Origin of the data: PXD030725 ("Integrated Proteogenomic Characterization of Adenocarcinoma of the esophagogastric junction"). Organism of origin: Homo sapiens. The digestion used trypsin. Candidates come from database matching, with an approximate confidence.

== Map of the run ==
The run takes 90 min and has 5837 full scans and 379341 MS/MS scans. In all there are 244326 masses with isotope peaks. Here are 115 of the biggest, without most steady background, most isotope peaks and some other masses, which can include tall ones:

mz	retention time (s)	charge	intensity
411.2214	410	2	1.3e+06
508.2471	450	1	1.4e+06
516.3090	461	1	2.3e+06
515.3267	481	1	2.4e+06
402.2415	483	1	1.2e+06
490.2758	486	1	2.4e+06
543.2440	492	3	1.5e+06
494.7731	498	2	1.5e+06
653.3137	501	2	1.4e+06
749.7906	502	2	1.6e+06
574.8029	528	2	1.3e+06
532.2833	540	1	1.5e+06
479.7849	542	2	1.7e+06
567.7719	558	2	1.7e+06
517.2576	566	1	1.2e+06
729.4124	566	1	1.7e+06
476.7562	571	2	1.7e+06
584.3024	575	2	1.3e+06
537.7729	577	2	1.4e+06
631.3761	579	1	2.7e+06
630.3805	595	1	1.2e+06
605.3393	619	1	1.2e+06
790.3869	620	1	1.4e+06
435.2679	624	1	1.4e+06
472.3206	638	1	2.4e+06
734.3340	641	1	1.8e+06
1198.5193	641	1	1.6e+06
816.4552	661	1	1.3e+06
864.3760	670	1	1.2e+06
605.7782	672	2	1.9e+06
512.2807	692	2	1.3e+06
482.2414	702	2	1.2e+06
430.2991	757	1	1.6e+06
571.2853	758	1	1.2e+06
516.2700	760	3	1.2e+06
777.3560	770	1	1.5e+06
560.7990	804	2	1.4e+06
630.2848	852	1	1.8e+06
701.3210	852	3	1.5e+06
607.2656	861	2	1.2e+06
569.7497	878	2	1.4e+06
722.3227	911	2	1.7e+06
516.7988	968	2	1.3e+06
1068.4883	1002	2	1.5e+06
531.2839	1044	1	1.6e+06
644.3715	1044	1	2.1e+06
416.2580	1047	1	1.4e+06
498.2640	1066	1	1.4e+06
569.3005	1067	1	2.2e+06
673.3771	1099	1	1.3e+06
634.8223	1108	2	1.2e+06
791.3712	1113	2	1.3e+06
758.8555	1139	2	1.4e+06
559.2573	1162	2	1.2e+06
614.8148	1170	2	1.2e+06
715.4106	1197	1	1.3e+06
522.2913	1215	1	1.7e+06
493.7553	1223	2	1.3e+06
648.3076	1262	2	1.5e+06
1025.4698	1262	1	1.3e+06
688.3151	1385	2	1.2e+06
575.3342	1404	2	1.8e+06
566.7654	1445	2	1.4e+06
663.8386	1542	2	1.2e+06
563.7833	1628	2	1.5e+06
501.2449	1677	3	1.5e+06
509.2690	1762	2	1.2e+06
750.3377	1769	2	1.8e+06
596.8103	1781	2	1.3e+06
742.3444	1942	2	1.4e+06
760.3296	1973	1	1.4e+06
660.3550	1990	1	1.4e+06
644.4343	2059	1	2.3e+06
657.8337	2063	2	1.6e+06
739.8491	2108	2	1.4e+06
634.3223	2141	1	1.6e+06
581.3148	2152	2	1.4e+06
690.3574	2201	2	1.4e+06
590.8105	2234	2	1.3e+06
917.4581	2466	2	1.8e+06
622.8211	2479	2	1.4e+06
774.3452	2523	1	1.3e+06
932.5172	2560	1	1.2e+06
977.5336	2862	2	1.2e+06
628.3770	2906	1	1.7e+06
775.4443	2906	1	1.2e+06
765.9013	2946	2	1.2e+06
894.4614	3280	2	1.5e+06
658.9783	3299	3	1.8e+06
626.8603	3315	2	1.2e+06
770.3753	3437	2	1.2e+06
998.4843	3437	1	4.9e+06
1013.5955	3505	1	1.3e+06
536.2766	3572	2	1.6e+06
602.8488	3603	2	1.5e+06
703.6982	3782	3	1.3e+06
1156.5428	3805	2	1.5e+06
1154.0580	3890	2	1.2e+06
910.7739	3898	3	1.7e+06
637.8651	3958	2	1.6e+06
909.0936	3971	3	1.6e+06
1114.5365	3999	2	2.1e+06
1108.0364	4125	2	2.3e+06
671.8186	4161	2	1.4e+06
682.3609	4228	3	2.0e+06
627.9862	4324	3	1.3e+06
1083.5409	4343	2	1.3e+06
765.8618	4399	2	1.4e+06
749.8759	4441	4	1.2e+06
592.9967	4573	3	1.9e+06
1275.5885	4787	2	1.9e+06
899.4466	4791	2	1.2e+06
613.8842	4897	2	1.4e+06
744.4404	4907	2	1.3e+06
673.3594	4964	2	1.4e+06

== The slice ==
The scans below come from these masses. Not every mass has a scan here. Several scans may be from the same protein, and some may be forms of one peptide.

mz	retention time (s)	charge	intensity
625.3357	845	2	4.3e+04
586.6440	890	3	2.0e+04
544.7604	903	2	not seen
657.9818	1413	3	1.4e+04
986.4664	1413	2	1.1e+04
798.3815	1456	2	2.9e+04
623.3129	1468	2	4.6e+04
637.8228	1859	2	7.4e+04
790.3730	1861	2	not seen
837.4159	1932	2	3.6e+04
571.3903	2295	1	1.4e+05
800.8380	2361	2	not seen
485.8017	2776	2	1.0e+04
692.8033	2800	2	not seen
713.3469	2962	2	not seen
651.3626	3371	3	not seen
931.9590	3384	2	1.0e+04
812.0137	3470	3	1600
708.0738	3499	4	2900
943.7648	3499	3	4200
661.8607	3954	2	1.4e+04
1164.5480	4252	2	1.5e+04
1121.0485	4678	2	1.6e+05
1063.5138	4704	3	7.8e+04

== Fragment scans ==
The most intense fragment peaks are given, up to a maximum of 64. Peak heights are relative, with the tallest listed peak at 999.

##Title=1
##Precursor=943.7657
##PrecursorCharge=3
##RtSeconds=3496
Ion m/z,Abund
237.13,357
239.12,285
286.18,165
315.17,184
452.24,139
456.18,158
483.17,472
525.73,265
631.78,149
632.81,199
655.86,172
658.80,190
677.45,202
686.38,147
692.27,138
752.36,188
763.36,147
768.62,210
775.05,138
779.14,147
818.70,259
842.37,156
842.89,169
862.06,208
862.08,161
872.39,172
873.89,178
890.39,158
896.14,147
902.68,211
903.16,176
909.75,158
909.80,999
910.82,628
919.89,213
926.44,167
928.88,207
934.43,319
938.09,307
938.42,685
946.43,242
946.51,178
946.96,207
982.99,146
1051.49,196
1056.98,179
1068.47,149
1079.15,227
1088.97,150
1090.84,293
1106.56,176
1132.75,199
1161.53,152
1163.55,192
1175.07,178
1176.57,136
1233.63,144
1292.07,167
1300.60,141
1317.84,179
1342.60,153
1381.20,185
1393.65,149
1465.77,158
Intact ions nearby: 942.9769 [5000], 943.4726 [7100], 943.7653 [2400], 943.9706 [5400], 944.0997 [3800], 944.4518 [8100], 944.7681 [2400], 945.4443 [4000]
Ranking: not identified

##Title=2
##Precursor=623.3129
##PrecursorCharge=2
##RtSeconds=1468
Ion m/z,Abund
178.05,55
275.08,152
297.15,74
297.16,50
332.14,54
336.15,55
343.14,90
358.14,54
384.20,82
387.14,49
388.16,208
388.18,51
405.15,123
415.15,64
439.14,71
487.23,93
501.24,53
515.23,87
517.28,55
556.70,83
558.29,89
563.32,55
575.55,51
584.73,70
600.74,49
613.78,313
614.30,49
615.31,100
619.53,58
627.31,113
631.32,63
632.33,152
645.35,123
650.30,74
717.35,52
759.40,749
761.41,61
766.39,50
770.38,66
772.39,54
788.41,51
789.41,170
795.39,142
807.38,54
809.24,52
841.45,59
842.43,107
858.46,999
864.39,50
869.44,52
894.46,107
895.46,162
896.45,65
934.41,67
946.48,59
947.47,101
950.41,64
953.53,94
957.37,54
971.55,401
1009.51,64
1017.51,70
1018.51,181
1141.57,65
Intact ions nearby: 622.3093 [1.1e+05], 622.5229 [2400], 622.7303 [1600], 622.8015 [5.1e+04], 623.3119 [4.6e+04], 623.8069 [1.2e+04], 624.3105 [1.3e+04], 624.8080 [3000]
Ranking:
1. NC[Carbamidomethyl]LVNDQGVVK | good, 90%
Source protein: Tyrosine-protein kinase BTK (BTK, Q06187)
Labelled peaks:
  645.35 y6
  759.40 y7
  858.46 y8
  971.55 y9
  275.08 b2
  388.16 b3
  487.23 b4
  953.53 y9-H2O
  358.14 internal NDQ
  415.15 internal NDQG

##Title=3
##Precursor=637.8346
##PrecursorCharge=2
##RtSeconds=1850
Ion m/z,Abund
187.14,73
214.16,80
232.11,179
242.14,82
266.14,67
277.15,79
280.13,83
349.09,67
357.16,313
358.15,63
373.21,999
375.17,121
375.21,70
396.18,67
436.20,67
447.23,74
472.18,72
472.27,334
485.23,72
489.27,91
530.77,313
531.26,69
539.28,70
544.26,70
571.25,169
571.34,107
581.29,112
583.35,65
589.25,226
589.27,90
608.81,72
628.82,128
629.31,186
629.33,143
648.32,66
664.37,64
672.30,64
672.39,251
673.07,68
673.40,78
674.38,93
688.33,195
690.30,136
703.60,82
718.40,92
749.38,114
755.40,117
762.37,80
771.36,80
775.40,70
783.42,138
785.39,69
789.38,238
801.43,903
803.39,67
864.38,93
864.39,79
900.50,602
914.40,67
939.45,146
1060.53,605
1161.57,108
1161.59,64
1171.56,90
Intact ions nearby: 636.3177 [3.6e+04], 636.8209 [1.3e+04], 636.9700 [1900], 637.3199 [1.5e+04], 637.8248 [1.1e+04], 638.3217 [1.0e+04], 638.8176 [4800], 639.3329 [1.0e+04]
Ranking:
1. ITC[Carbamidomethyl]VETVVPEK | firm, 99%
Source protein: Tyrosine-protein kinase BTK (BTK, Q06187)
Labelled peaks:
  373.21 y3
  472.27 y4
  571.34 y5
  672.39 y6
  801.43 y7
  900.50 y8
  1060.53 y9
  530.77 y9^2
  1161.57 y10
  581.29 y10^2
  375.17 b3
  803.39 b7
  783.42 y7-H2O
  357.16 b3-H2O
  785.39 b7-H2O
  187.14 a2
  775.40 a7
  628.82 prec-H2O^2

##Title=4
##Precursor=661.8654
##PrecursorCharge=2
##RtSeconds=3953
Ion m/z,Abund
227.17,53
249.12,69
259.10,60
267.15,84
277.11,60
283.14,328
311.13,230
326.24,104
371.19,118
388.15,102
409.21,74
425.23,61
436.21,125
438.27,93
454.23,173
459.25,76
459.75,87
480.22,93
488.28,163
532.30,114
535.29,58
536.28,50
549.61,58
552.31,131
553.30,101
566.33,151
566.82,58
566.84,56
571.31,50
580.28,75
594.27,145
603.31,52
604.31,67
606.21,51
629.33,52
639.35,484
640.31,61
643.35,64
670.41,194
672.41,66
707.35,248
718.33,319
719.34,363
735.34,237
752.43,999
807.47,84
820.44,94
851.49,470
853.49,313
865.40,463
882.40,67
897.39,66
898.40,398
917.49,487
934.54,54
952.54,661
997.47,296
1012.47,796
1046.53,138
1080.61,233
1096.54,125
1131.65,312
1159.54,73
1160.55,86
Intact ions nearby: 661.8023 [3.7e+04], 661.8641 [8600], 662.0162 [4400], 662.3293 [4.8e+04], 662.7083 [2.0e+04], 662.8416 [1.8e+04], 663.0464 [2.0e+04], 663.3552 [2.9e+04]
Ranking:
1. ELQTVLSTYLR | firm, 99%
Source protein: Rho guanine nucleotide exchange factor 7 (ARHGEF7, Q14155)
Labelled peaks:
  552.31 y4
  639.35 y5
  752.43 y6
  851.49 y7
  952.54 y8
  1080.61 y9
  371.19 b3
  571.31 b5
  535.29 y4-NH3
  934.54 y8-H2O
  532.30 y9-NH3^2
  454.23 b4-H2O
  553.30 b5-H2O

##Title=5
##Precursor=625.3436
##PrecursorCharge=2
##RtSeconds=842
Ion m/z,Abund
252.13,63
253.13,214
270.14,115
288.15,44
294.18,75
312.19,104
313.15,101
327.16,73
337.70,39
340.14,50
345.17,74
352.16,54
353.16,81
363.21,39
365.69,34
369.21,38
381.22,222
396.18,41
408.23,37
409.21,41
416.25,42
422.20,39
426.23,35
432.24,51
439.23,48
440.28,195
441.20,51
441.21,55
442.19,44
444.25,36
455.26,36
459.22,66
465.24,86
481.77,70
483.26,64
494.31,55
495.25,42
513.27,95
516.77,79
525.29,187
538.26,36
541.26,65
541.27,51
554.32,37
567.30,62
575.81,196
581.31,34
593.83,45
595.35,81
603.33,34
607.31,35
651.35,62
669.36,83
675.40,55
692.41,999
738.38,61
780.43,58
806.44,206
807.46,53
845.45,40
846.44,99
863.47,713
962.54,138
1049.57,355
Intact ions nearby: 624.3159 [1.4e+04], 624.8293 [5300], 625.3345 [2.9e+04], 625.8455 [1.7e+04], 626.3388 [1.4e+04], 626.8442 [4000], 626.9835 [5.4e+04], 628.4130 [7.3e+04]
Ranking:
1. VTSVGNPTIKPH | firm, 99%
Source protein: Rho guanine nucleotide exchange factor 7 (ARHGEF7, Q14155)
Labelled peaks:
  253.13 y2
  381.22 y3
  494.31 y4
  595.35 y5
  692.41 y6
  806.44 y7
  863.47 y8
  432.24 y8^2
  962.54 y9
  481.77 y9^2
  1049.57 y10
  525.29 y10^2
  575.81 y11^2
  288.15 b3
  444.25 b5
  363.21 y3-H2O
  337.70 y6-H2O^2
  845.45 y8-H2O
  846.44 y8-NH3
  516.77 y10-NH3^2
  567.30 y11-NH3^2
  270.14 b3-H2O
  369.21 b4-H2O
  426.23 b5-H2O
  541.26 b6-NH3
  738.38 b8-H2O
  416.25 a5
  440.28 internal PTIK

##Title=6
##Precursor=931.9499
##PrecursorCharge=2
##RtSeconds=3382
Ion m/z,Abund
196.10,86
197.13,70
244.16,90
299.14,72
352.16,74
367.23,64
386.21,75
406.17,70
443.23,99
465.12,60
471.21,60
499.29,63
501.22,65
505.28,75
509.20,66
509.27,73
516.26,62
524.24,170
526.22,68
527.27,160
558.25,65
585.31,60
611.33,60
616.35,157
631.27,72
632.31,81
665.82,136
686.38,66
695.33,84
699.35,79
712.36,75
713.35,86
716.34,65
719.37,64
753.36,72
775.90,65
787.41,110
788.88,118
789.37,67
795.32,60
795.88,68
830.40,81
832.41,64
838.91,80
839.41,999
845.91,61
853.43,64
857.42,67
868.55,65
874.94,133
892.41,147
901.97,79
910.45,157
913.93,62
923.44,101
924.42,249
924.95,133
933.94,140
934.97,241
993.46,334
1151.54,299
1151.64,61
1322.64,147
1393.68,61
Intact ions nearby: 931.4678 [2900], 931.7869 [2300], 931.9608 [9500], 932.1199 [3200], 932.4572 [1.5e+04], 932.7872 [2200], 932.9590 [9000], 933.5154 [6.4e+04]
Ranking:
1. NAPSTAGLGYGSWEIDPK | good, 90%
Source protein: Tyrosine-protein kinase BTK (BTK, Q06187)
Labelled peaks:
  787.41 y6
  1151.54 y10
  839.41 y16^2
  874.94 y17^2
  471.21 b5
  712.36 b8
  857.42 y7-NH3
  830.40 y16-H2O^2
  352.16 b4-H2O
  524.24 b6-H2O
  695.33 b8-NH3
  923.44 prec-NH3^2

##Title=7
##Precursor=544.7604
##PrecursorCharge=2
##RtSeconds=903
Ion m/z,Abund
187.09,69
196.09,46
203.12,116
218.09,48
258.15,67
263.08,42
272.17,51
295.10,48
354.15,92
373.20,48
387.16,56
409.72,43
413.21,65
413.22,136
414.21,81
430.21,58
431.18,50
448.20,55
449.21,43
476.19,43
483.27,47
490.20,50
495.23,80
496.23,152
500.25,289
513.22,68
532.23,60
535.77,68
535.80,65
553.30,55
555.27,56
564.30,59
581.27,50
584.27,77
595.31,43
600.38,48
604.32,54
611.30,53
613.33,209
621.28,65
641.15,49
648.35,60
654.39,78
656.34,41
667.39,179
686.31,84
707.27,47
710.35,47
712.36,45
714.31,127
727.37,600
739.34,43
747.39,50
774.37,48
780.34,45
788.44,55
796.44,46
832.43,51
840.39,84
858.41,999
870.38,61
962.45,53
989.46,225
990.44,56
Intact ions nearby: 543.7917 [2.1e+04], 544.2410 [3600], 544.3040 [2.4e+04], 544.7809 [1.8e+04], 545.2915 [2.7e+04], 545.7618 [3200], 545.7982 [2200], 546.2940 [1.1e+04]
Ranking:
1. VMMNLSHEK | firm, 99%
Source protein: Tyrosine-protein kinase BTK (BTK, Q06187)
Labelled peaks:
  413.21 y3
  500.25 y4
  613.33 y5
  727.37 y6
  858.41 y7
  989.46 y8
  495.23 y8^2
  476.19 b4
  258.15 y2-H2O
  710.35 y6-NH3
  840.39 y7-H2O
  448.20 a4

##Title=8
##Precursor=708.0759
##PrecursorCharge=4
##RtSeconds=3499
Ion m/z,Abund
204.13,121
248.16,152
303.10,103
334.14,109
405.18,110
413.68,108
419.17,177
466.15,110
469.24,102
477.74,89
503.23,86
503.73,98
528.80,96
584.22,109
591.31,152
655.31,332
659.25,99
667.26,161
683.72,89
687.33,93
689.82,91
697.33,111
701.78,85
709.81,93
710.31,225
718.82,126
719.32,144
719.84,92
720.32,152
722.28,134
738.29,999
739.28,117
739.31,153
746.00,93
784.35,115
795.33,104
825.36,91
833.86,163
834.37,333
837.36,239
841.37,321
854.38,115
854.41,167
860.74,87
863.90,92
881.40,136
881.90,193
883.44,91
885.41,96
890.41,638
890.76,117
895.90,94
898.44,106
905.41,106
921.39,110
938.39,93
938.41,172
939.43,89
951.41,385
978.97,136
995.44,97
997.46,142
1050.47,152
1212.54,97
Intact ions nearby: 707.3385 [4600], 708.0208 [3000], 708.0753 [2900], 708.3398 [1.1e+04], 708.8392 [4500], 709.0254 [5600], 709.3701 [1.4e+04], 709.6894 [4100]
Ranking:
1. C[Carbamidomethyl]ANHPSAVNVLTEHSEELGEFMETK | firm, 99%
Source protein: Rho guanine nucleotide exchange factor 7 (ARHGEF7, Q14155)
Labelled peaks:
  248.16 y2
  655.31 y5
  784.35 y6
  841.37 y7
  477.74 y8^2
  1212.54 y10
  718.82 y12^2
  833.86 y14^2
  890.41 y15^2
  667.26 b6
  334.14 b6^2
  738.29 b7
  837.36 b8
  951.41 b9
  1050.47 b10
  697.33 b13^2
  938.41 b17^2
  709.81 y12-H2O^2
  710.31 y12-NH3^2
  825.36 y14-NH3^2
  881.40 y15-H2O^2
  881.90 y15-NH3^2
  466.15 b4-NH3
  469.24 internal PSAVN
  719.32 y12^2+i

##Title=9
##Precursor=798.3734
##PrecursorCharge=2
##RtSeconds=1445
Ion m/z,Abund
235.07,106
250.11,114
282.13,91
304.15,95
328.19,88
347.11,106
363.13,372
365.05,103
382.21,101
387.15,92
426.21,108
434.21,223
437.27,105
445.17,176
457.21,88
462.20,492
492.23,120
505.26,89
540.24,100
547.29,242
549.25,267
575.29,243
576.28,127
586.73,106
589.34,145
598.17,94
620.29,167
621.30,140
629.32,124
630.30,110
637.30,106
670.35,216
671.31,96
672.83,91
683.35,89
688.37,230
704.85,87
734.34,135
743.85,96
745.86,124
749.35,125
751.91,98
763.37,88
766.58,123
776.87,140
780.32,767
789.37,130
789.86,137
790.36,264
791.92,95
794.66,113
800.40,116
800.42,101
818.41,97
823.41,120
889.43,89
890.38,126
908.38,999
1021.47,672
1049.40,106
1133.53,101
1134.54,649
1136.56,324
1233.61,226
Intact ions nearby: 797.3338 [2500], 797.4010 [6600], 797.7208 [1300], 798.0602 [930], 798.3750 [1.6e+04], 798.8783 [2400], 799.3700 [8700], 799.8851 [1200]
Ranking:
1. M[Oxidation]SQVLIQC[Carbamidomethyl]AGSEEK | firm, 99%
Source protein: Rho guanine nucleotide exchange factor 7 (ARHGEF7, Q14155)
Labelled peaks:
  492.23 y4
  549.25 y5
  620.29 y6
  780.32 y7
  908.38 y8
  1021.47 y9
  1134.54 y10
  1233.61 y11
  363.13 b3
  462.20 b4
  575.29 b5
  688.37 b6
  890.38 y8-H2O
  672.83 y12-NH3^2
  445.17 b4-NH3
  670.35 b6-H2O
  434.21 a4
  547.29 a5
  789.37 prec-H2O^2
  789.86 prec-NH3^2

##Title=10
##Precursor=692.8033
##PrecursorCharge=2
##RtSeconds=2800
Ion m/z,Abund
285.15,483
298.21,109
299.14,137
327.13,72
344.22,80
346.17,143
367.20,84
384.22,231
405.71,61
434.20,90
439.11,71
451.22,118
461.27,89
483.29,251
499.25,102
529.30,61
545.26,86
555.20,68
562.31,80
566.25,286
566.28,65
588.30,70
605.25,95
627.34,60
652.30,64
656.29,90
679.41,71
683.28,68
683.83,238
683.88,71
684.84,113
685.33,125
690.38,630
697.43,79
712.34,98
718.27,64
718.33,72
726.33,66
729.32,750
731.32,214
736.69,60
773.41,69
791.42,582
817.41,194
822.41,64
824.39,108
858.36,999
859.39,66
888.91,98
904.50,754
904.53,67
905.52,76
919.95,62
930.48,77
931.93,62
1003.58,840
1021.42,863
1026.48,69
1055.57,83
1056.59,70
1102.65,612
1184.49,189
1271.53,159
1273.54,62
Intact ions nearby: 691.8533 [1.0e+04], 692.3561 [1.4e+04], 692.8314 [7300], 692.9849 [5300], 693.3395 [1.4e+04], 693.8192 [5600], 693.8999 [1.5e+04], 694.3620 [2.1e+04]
Ranking:
1. LSYYEYDFER | firm, 99%
Source protein: Tyrosine-protein kinase BTK (BTK, Q06187)
Labelled peaks:
  451.22 y3
  566.25 y4
  729.32 y5
  858.36 y6
  1021.42 y7
  1184.49 y8
  1271.53 y9
  656.29 b5
  434.20 y3-NH3
  346.17 b3-H2O
  555.20 internal EYDF

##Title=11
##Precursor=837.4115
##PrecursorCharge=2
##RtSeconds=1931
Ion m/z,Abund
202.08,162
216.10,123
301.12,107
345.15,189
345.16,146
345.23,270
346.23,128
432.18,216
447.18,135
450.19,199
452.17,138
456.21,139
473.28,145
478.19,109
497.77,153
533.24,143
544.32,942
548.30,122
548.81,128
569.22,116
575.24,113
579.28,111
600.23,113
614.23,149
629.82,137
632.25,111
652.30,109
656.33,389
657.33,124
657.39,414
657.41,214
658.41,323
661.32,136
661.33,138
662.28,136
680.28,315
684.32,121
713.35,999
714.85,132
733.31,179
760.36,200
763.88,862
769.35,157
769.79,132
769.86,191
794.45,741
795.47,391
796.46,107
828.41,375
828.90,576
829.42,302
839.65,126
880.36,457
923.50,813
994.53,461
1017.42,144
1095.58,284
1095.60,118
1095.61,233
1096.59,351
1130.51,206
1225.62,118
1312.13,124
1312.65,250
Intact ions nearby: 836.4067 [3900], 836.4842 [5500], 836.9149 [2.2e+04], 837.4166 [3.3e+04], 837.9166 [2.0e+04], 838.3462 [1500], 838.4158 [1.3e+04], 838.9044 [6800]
Ranking:
1. FTNSETAEHIAQGLR | firm, 99%
Source protein: Tyrosine-protein kinase BTK (BTK, Q06187)
Labelled peaks:
  473.28 y4
  544.32 y5
  657.41 y6
  794.45 y7
  923.50 y8
  994.53 y9
  497.77 y9^2
  1095.60 y10
  548.30 y10^2
  656.33 y12^2
  713.35 y13^2
  763.88 y14^2
  450.19 b4
  680.28 b6
  880.36 b8
  1017.42 b9
  1130.51 b10
  345.16 b3-H2O
  432.18 b4-H2O
  662.28 b6-H2O
  733.31 b7-H2O
  828.41 prec-H2O^2
  828.90 prec-NH3^2
  202.08 internal NS
  216.10 internal TN

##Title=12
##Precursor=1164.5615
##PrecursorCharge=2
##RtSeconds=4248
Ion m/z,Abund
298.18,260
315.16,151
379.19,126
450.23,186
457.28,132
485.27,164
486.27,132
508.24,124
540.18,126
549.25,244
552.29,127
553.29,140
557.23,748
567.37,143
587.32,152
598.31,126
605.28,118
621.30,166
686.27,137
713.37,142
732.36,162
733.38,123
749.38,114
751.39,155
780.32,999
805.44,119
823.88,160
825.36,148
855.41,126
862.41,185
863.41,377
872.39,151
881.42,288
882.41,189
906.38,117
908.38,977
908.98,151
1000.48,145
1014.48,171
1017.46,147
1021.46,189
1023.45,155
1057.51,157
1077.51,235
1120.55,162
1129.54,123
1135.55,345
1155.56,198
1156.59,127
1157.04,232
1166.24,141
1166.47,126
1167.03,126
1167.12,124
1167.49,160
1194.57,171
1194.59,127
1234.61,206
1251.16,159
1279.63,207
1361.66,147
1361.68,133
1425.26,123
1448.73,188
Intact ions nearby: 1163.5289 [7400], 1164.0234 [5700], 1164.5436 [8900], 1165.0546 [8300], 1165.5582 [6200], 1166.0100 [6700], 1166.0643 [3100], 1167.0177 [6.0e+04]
Against scan 9, the neutral mass is about 732.38 Da heavier. The peaks in common include that scan's y5, y7, y8 and y9. Moved by the same mass: that scan's b4 to 1194.59 (b11 here).
Ranking:
1. TLGNVTYMSQVLIQC[Carbamidomethyl]AGSEEK | firm, 99%
Source protein: Rho guanine nucleotide exchange factor 7 (ARHGEF7, Q14155)
Labelled peaks:
  549.25 y5
  780.32 y7
  908.38 y8
  1021.46 y9
  1361.68 y12
  1448.73 y13
  1057.51 y19^2
  485.27 b5
  749.38 b7
  1194.59 b11
  732.36 b7-NH3
  862.41 b8-H2O
  863.41 b8-NH3
  1077.51 b10-H2O
  457.28 a5
  1155.56 prec-H2O^2

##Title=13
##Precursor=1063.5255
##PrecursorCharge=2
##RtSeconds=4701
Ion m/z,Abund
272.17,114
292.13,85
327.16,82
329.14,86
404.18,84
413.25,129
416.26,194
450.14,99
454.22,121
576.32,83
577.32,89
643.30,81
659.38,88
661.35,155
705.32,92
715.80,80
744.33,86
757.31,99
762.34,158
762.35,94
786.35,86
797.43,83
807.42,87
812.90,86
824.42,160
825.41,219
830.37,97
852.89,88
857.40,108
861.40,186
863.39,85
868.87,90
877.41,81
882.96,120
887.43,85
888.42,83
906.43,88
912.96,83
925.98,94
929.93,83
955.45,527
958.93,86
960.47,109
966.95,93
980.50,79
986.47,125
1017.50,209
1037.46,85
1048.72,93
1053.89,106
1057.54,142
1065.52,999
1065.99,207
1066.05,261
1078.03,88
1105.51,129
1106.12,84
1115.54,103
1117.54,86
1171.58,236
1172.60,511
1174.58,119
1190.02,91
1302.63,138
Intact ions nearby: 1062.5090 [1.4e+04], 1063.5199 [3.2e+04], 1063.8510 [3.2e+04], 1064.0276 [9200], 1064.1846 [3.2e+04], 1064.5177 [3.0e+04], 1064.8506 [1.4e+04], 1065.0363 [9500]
Ranking:
1. VVALYDYMPMNANDLQLR | tentative, 60%
Source protein: Tyrosine-protein kinase BTK (BTK, Q06187), if the peptide is right
Labelled peaks:
  416.26 y3
  1171.58 y10
  1302.63 y11
  661.35 b6
  824.42 b7
  955.45 b8
  643.30 y11-NH3^2
  863.39 y14-H2O^2

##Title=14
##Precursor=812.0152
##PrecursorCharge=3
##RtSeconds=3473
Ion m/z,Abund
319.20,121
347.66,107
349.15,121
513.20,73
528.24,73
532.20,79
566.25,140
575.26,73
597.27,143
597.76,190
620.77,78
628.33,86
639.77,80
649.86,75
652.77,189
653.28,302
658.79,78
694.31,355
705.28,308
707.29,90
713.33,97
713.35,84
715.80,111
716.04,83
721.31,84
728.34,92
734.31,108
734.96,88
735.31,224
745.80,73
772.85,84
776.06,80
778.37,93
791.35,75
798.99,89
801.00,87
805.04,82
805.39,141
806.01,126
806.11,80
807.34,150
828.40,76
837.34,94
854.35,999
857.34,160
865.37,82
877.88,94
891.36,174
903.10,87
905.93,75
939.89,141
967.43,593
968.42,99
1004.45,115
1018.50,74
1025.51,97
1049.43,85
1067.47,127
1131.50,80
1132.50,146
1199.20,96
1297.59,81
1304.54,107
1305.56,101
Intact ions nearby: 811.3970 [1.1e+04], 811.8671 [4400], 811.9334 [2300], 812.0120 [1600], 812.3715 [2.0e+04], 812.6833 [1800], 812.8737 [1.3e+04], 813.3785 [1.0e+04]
Ranking:
1. YHPC[Carbamidomethyl]FWIDGQYLC[Carbamidomethyl]C[Carbamidomethyl]SQTAK | firm, 99%
Source protein: Tyrosine-protein kinase BTK (BTK, Q06187)
Labelled peaks:
  319.20 y3
  694.31 y6
  347.66 y6^2
  854.35 y7
  967.43 y8
  715.80 y12^2
  865.37 y14^2
  1067.47 y17^2
  705.28 b5
  891.36 b6
  1004.45 b7
  1304.54 b10
  652.77 b10^2
  734.31 b11^2
  620.77 y10-H2O^2
  707.29 y12-NH3^2
  1049.43 b16-H2O^2
  806.01 prec-H2O^3
  349.15 internal GQY

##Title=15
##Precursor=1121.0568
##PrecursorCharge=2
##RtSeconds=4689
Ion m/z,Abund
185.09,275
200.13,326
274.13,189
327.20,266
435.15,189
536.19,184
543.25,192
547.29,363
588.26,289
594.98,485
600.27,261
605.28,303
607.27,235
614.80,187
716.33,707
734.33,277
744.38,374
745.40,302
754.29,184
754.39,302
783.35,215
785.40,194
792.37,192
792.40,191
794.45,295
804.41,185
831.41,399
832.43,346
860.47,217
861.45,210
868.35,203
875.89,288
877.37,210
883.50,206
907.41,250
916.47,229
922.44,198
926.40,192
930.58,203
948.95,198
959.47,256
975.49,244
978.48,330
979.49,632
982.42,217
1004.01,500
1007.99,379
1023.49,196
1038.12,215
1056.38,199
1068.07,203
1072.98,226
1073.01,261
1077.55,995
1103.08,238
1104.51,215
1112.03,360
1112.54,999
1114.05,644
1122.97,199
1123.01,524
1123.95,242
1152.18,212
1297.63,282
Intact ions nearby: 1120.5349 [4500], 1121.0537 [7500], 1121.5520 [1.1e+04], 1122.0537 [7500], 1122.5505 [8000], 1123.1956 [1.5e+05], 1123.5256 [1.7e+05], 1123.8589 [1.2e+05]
Ranking:
1. QVVYDEGPLYVFSPTEELR | fair, 80%
Source protein: Tyrosine-protein kinase BTK (BTK, Q06187), if the peptide is right
Labelled peaks:
  744.38 y6
  831.41 y7
  978.48 y8
  1077.55 y9
  754.39 y13^2
  327.20 b3
  605.28 b5
  734.33 b6
  948.95 y16-H2O^2
  588.26 b5-NH3
  716.33 b6-H2O
  1112.03 prec-H2O^2
  1112.54 prec-NH3^2

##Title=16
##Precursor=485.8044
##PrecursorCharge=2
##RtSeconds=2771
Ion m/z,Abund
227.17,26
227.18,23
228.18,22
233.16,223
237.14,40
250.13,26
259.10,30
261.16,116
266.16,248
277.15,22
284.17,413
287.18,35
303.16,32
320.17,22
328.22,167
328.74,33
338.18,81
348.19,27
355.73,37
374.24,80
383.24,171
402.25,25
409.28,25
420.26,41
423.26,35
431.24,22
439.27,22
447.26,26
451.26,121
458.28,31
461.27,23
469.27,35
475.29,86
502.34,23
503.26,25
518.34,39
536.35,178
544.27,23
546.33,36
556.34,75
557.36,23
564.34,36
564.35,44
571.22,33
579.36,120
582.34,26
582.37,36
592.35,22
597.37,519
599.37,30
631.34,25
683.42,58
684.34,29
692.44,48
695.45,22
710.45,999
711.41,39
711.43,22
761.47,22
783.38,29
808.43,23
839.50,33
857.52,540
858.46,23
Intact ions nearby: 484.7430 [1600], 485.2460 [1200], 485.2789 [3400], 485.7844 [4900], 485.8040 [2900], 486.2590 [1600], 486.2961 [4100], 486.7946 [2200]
Ranking:
1. LFLLTVHK | good, 95%
Source protein: Tyrosine-protein kinase BTK (BTK, Q06187)
Labelled peaks:
  284.17 y2
  383.24 y3
  597.37 y5
  710.45 y6
  355.73 y6^2
  857.52 y7
  261.16 b2
  374.24 b3
  266.16 y2-H2O
  579.36 y5-H2O
  692.44 y6-H2O
  839.50 y7-H2O
  420.26 y7-H2O^2
  233.16 a2
  227.18 internal LL
  328.22 internal LLT
  338.18 internal TVH
  451.26 internal LTVH
  475.29 internal FLLT

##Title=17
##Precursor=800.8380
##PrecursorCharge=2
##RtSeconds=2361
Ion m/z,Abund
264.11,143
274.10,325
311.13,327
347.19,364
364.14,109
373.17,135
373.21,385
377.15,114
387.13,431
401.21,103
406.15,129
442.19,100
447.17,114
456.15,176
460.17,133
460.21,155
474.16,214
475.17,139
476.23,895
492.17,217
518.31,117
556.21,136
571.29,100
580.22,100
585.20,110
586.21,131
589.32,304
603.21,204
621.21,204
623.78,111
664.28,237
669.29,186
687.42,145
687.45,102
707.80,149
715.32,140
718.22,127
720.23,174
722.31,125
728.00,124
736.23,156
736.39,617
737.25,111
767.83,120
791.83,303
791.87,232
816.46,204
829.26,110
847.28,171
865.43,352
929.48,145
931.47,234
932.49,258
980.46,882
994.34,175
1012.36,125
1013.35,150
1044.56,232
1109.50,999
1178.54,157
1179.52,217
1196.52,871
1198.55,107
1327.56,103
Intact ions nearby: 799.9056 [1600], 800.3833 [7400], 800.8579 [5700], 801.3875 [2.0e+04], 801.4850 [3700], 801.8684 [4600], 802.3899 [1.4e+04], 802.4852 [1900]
Ranking:
1. EGSMSEDEFIEEAK | firm, 99%
Source protein: Tyrosine-protein kinase BTK (BTK, Q06187)
Labelled peaks:
  347.19 y3
  476.23 y4
  589.32 y5
  736.39 y6
  865.43 y7
  980.46 y8
  1109.50 y9
  1196.52 y10
  1327.56 y11
  664.28 y11^2
  707.80 y12^2
  274.10 b3
  492.17 b5
  621.21 b6
  736.23 b7
  1012.36 b9
  387.13 b4-H2O
  474.16 b5-H2O
  603.21 b6-H2O
  718.22 b7-H2O
  847.28 b8-H2O
  994.34 b9-H2O
  791.83 prec-H2O^2

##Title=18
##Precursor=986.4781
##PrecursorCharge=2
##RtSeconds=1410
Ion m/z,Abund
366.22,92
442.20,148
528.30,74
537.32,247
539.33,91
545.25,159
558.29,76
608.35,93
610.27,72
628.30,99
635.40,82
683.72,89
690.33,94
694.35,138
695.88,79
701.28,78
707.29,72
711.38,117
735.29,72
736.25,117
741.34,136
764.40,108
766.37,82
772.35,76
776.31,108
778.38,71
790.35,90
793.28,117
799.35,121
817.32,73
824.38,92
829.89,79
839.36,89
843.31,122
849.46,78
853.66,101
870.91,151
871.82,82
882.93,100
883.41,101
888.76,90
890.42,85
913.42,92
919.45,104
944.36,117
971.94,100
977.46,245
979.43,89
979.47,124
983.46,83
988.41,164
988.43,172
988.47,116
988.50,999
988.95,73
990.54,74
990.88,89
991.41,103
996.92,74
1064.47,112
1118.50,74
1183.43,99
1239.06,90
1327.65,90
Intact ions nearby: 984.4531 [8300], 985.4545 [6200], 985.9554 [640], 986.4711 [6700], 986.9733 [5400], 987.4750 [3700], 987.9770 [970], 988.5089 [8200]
Ranking:
1. VSQTETGSWSAETAPGVHK | good, 90%
Source protein: SH2 domain-containing protein 1A (SH2D1A, O60880)
Labelled peaks:
  537.32 y5
  608.35 y6
  545.25 b5
  790.35 b8
  913.42 b18^2
  366.22 y3-NH3
  979.47 y10-NH3
  628.30 b6-H2O
  772.35 b8-H2O
  977.46 prec-H2O^2

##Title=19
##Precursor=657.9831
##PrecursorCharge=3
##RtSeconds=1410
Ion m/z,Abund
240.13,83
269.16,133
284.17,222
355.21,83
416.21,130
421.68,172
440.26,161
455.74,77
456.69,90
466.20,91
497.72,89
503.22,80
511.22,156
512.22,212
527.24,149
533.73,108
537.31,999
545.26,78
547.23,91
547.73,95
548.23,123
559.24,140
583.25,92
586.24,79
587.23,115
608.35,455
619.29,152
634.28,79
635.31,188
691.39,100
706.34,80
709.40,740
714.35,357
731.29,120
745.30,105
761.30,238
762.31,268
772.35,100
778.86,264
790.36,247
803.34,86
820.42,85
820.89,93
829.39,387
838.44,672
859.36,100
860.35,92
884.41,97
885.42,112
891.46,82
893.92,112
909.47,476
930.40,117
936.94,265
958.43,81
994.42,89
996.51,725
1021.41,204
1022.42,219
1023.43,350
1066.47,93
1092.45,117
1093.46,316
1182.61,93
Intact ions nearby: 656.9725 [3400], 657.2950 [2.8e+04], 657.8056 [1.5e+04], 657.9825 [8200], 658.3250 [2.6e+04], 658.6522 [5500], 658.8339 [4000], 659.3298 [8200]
The same neutral mass as scan 18, in a different charge state and at about the same time. Recurring here: scan 18's b5, b8, y5 and y6.
Ranking:
1. VSQTETGSWSAETAPGVHK | firm, 99%
Source protein: SH2 domain-containing protein 1A (SH2D1A, O60880)
Labelled peaks:
  284.17 y2
  440.26 y4
  537.31 y5
  269.16 y5^2
  608.35 y6
  709.40 y7
  355.21 y7^2
  838.44 y8
  909.47 y9
  996.51 y10
  1182.61 y11
  635.31 y12^2
  714.35 y14^2
  778.86 y15^2
  829.39 y16^2
  936.94 y18^2
  416.21 b4
  545.26 b5
  790.36 b8
  691.39 y7-H2O
  820.42 y8-H2O
  891.46 y9-H2O
  820.89 y16-NH3^2
  884.41 y17-H2O^2
  527.24 b5-H2O
  772.35 b8-H2O
  958.43 b9-H2O

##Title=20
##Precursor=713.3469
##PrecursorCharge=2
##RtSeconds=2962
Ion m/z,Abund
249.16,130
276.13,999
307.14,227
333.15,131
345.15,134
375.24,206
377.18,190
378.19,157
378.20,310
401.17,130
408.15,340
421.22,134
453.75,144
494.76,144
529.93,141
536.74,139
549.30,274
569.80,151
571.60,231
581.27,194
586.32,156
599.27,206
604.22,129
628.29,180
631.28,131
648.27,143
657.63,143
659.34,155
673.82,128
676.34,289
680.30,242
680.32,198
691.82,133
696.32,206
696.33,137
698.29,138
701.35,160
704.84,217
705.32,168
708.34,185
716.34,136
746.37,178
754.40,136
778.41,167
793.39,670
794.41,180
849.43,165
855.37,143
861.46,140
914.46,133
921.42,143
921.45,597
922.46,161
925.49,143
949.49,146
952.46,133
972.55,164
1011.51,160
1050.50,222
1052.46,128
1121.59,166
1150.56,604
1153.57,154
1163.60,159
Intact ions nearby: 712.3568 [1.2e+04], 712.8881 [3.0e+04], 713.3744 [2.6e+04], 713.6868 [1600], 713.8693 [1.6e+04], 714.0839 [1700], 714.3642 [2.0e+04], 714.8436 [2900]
Ranking:
1. FQTQQLLEMC[Carbamidomethyl]K | firm, 99%
Source protein: Tyrosine-protein kinase BTK (BTK, Q06187)
Labelled peaks:
  307.14 y2
  680.32 y5
  793.39 y6
  921.45 y7
  1150.56 y9
  276.13 b2
  377.18 b3
  746.37 b6
  704.84 prec-NH3^2

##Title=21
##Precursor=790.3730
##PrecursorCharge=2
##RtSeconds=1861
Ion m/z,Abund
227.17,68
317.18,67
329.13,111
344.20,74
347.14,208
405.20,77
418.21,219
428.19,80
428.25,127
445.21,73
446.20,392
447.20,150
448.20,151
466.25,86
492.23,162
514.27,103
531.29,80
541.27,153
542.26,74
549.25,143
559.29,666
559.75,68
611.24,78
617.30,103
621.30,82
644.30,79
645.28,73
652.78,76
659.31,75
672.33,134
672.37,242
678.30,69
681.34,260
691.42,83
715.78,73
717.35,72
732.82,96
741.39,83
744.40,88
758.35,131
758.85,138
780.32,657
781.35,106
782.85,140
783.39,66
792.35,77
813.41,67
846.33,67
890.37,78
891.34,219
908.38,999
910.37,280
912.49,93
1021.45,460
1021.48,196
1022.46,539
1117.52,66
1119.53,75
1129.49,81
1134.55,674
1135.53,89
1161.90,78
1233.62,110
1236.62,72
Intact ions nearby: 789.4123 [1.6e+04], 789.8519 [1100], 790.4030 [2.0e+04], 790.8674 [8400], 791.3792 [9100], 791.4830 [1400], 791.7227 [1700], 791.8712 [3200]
Relative to scan 9, the neutral mass is about 16.00 Da lighter. Recurring here: that scan's y4, y5, y7, y8, y9, y10 and y11. Shifted by that mass: scan 9's b4 to 446.20, b5 to 559.29, b6 to 672.37.
Ranking:
1. MSQVLIQC[Carbamidomethyl]AGSEEK | firm, 99%
Source protein: Rho guanine nucleotide exchange factor 7 (ARHGEF7, Q14155)
Labelled peaks:
  405.20 y3
  492.23 y4
  549.25 y5
  780.32 y7
  908.38 y8
  1021.45 y9
  1134.55 y10
  1233.62 y11
  617.30 y11^2
  681.34 y12^2
  347.14 b3
  446.20 b4
  559.29 b5
  672.37 b6
  890.37 y8-H2O
  891.34 y8-NH3
  1117.52 y10-NH3
  672.33 y12-H2O^2
  329.13 b3-H2O
  542.26 b5-NH3
  418.21 a4
  227.17 internal LI
  428.25 internal SQVL
  1022.46 y9+i

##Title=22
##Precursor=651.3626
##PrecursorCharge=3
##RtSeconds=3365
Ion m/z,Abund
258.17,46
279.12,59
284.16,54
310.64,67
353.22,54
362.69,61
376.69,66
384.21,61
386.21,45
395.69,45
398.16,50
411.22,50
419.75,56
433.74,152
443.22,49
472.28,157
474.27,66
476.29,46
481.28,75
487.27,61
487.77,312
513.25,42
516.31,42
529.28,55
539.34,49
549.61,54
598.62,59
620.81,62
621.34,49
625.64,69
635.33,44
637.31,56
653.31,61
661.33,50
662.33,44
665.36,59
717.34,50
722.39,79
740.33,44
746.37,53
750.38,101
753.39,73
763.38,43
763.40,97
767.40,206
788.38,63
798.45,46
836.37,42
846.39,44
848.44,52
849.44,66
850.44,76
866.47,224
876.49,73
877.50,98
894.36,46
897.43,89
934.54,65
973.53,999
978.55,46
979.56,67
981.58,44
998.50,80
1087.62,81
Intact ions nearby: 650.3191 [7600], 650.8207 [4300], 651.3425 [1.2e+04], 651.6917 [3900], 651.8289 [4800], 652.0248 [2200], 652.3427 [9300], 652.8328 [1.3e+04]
Ranking:
1. QKPDQGIVIPLQYPVEK | good, 90%
Source protein: SH2 domain-containing protein 1A (SH2D1A, O60880)
Labelled peaks:
  472.28 y4
  635.33 y5
  763.40 y6
  876.49 y7
  973.53 y8
  487.27 y8^2
  767.40 b7
  384.21 b7^2
  866.47 b8
  433.74 b8^2
  979.56 b9
  746.37 y6-NH3
  750.38 b7-NH3
  849.44 b8-NH3
  481.28 b9-H2O^2

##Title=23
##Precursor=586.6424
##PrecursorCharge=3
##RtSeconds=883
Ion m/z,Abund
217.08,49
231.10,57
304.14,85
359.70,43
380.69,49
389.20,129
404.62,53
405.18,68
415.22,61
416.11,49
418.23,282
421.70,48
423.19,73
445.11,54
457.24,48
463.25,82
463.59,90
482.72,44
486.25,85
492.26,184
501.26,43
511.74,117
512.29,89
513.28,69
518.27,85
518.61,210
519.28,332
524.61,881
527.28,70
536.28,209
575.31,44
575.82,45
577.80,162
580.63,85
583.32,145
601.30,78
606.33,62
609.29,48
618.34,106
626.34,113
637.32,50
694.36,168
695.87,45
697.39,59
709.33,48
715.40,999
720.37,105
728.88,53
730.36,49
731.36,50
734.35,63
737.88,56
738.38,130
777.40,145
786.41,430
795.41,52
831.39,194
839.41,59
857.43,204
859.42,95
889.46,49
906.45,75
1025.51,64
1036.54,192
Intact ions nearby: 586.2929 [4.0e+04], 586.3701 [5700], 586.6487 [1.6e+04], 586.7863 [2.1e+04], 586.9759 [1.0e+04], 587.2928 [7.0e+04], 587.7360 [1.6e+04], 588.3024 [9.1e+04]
Ranking:
1. SVPSHTLPSHPVTPSSK | firm, 99%
Source protein: Rho guanine nucleotide exchange factor 7 (ARHGEF7, Q14155)
Labelled peaks:
  418.23 y4
  519.28 y5
  618.34 y6
  715.40 y7
  1036.54 y10
  575.31 y11^2
  694.36 y13^2
  737.88 y14^2
  492.26 y14^3
  786.41 y15^2
  524.61 y15^3
  609.29 b6
  906.45 b9
  501.26 y5-H2O
  601.30 y6-NH3
  697.39 y7-H2O
  728.88 y14-H2O^2
  777.40 y15-H2O^2
  1025.51 b10-H2O
  580.63 prec-H2O^3
  423.19 internal PSHT
  518.27 internal PSHPV
  536.28 internal PSHTL
  575.82 y11^2+i

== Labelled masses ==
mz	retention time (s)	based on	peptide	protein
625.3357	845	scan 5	VTSVGNPTIKPH	ARHGEF7
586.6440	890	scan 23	SVPSHTLPSHPVTPSSK	ARHGEF7
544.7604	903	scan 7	VMMNLSHEK	BTK
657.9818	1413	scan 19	VSQTETGSWSAETAPGVHK	SH2D1A
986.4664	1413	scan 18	VSQTETGSWSAETAPGVHK	SH2D1A
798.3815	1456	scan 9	M[Oxidation]SQVLIQC[Carbamidomethyl]AGSEEK	ARHGEF7
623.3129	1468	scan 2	NC[Carbamidomethyl]LVNDQGVVK	BTK
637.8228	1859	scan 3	ITC[Carbamidomethyl]VETVVPEK	BTK
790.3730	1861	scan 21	MSQVLIQC[Carbamidomethyl]AGSEEK	ARHGEF7
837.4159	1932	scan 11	FTNSETAEHIAQGLR	BTK
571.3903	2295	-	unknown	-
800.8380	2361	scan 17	EGSMSEDEFIEEAK	BTK
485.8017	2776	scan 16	LFLLTVHK	BTK
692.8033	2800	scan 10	LSYYEYDFER	BTK
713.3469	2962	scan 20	FQTQQLLEMC[Carbamidomethyl]K	BTK
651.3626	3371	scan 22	QKPDQGIVIPLQYPVEK	SH2D1A
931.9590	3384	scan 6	NAPSTAGLGYGSWEIDPK	BTK
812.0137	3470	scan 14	YHPC[Carbamidomethyl]FWIDGQYLC[Carbamidomethyl]C[Carbamidomethyl]SQTAK	BTK
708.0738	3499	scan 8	C[Carbamidomethyl]ANHPSAVNVLTEHSEELGEFMETK	ARHGEF7
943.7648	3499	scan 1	unknown	-
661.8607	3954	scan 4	ELQTVLSTYLR	ARHGEF7
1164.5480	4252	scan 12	TLGNVTYMSQVLIQC[Carbamidomethyl]AGSEEK	ARHGEF7
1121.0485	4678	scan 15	QVVYDEGPLYVFSPTEELR (uncertain)	BTK, if the peptide is right
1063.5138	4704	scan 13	VVALYDYMPMNANDLQLR (uncertain)	BTK, if the peptide is right

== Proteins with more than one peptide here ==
- Scans 2, 3, 6, 7, 10, 11, 14, 16, 17 and 20: 10 peptides of Tyrosine-protein kinase BTK (BTK, Q06187). These scans cover residues 29-46, 61-71, 142-160, 383-400, 434-456, 493-503, 526-536 and 601-615 of its 659 residues. Scans 13 and 15 may belong here too.
- Scans 4, 5, 8, 9, 12, 21 and 23: 6 peptides of Rho guanine nucleotide exchange factor 7 (ARHGEF7, Q14155). These scans cover residues 289-299, 365-389, 476-496 and 579-607 of its 803 residues.
- Scans 18, 19 and 22: 2 peptides of SH2 domain-containing protein 1A (SH2D1A, O60880). These scans cover residues 56-74 and 88-104 of its 128 residues.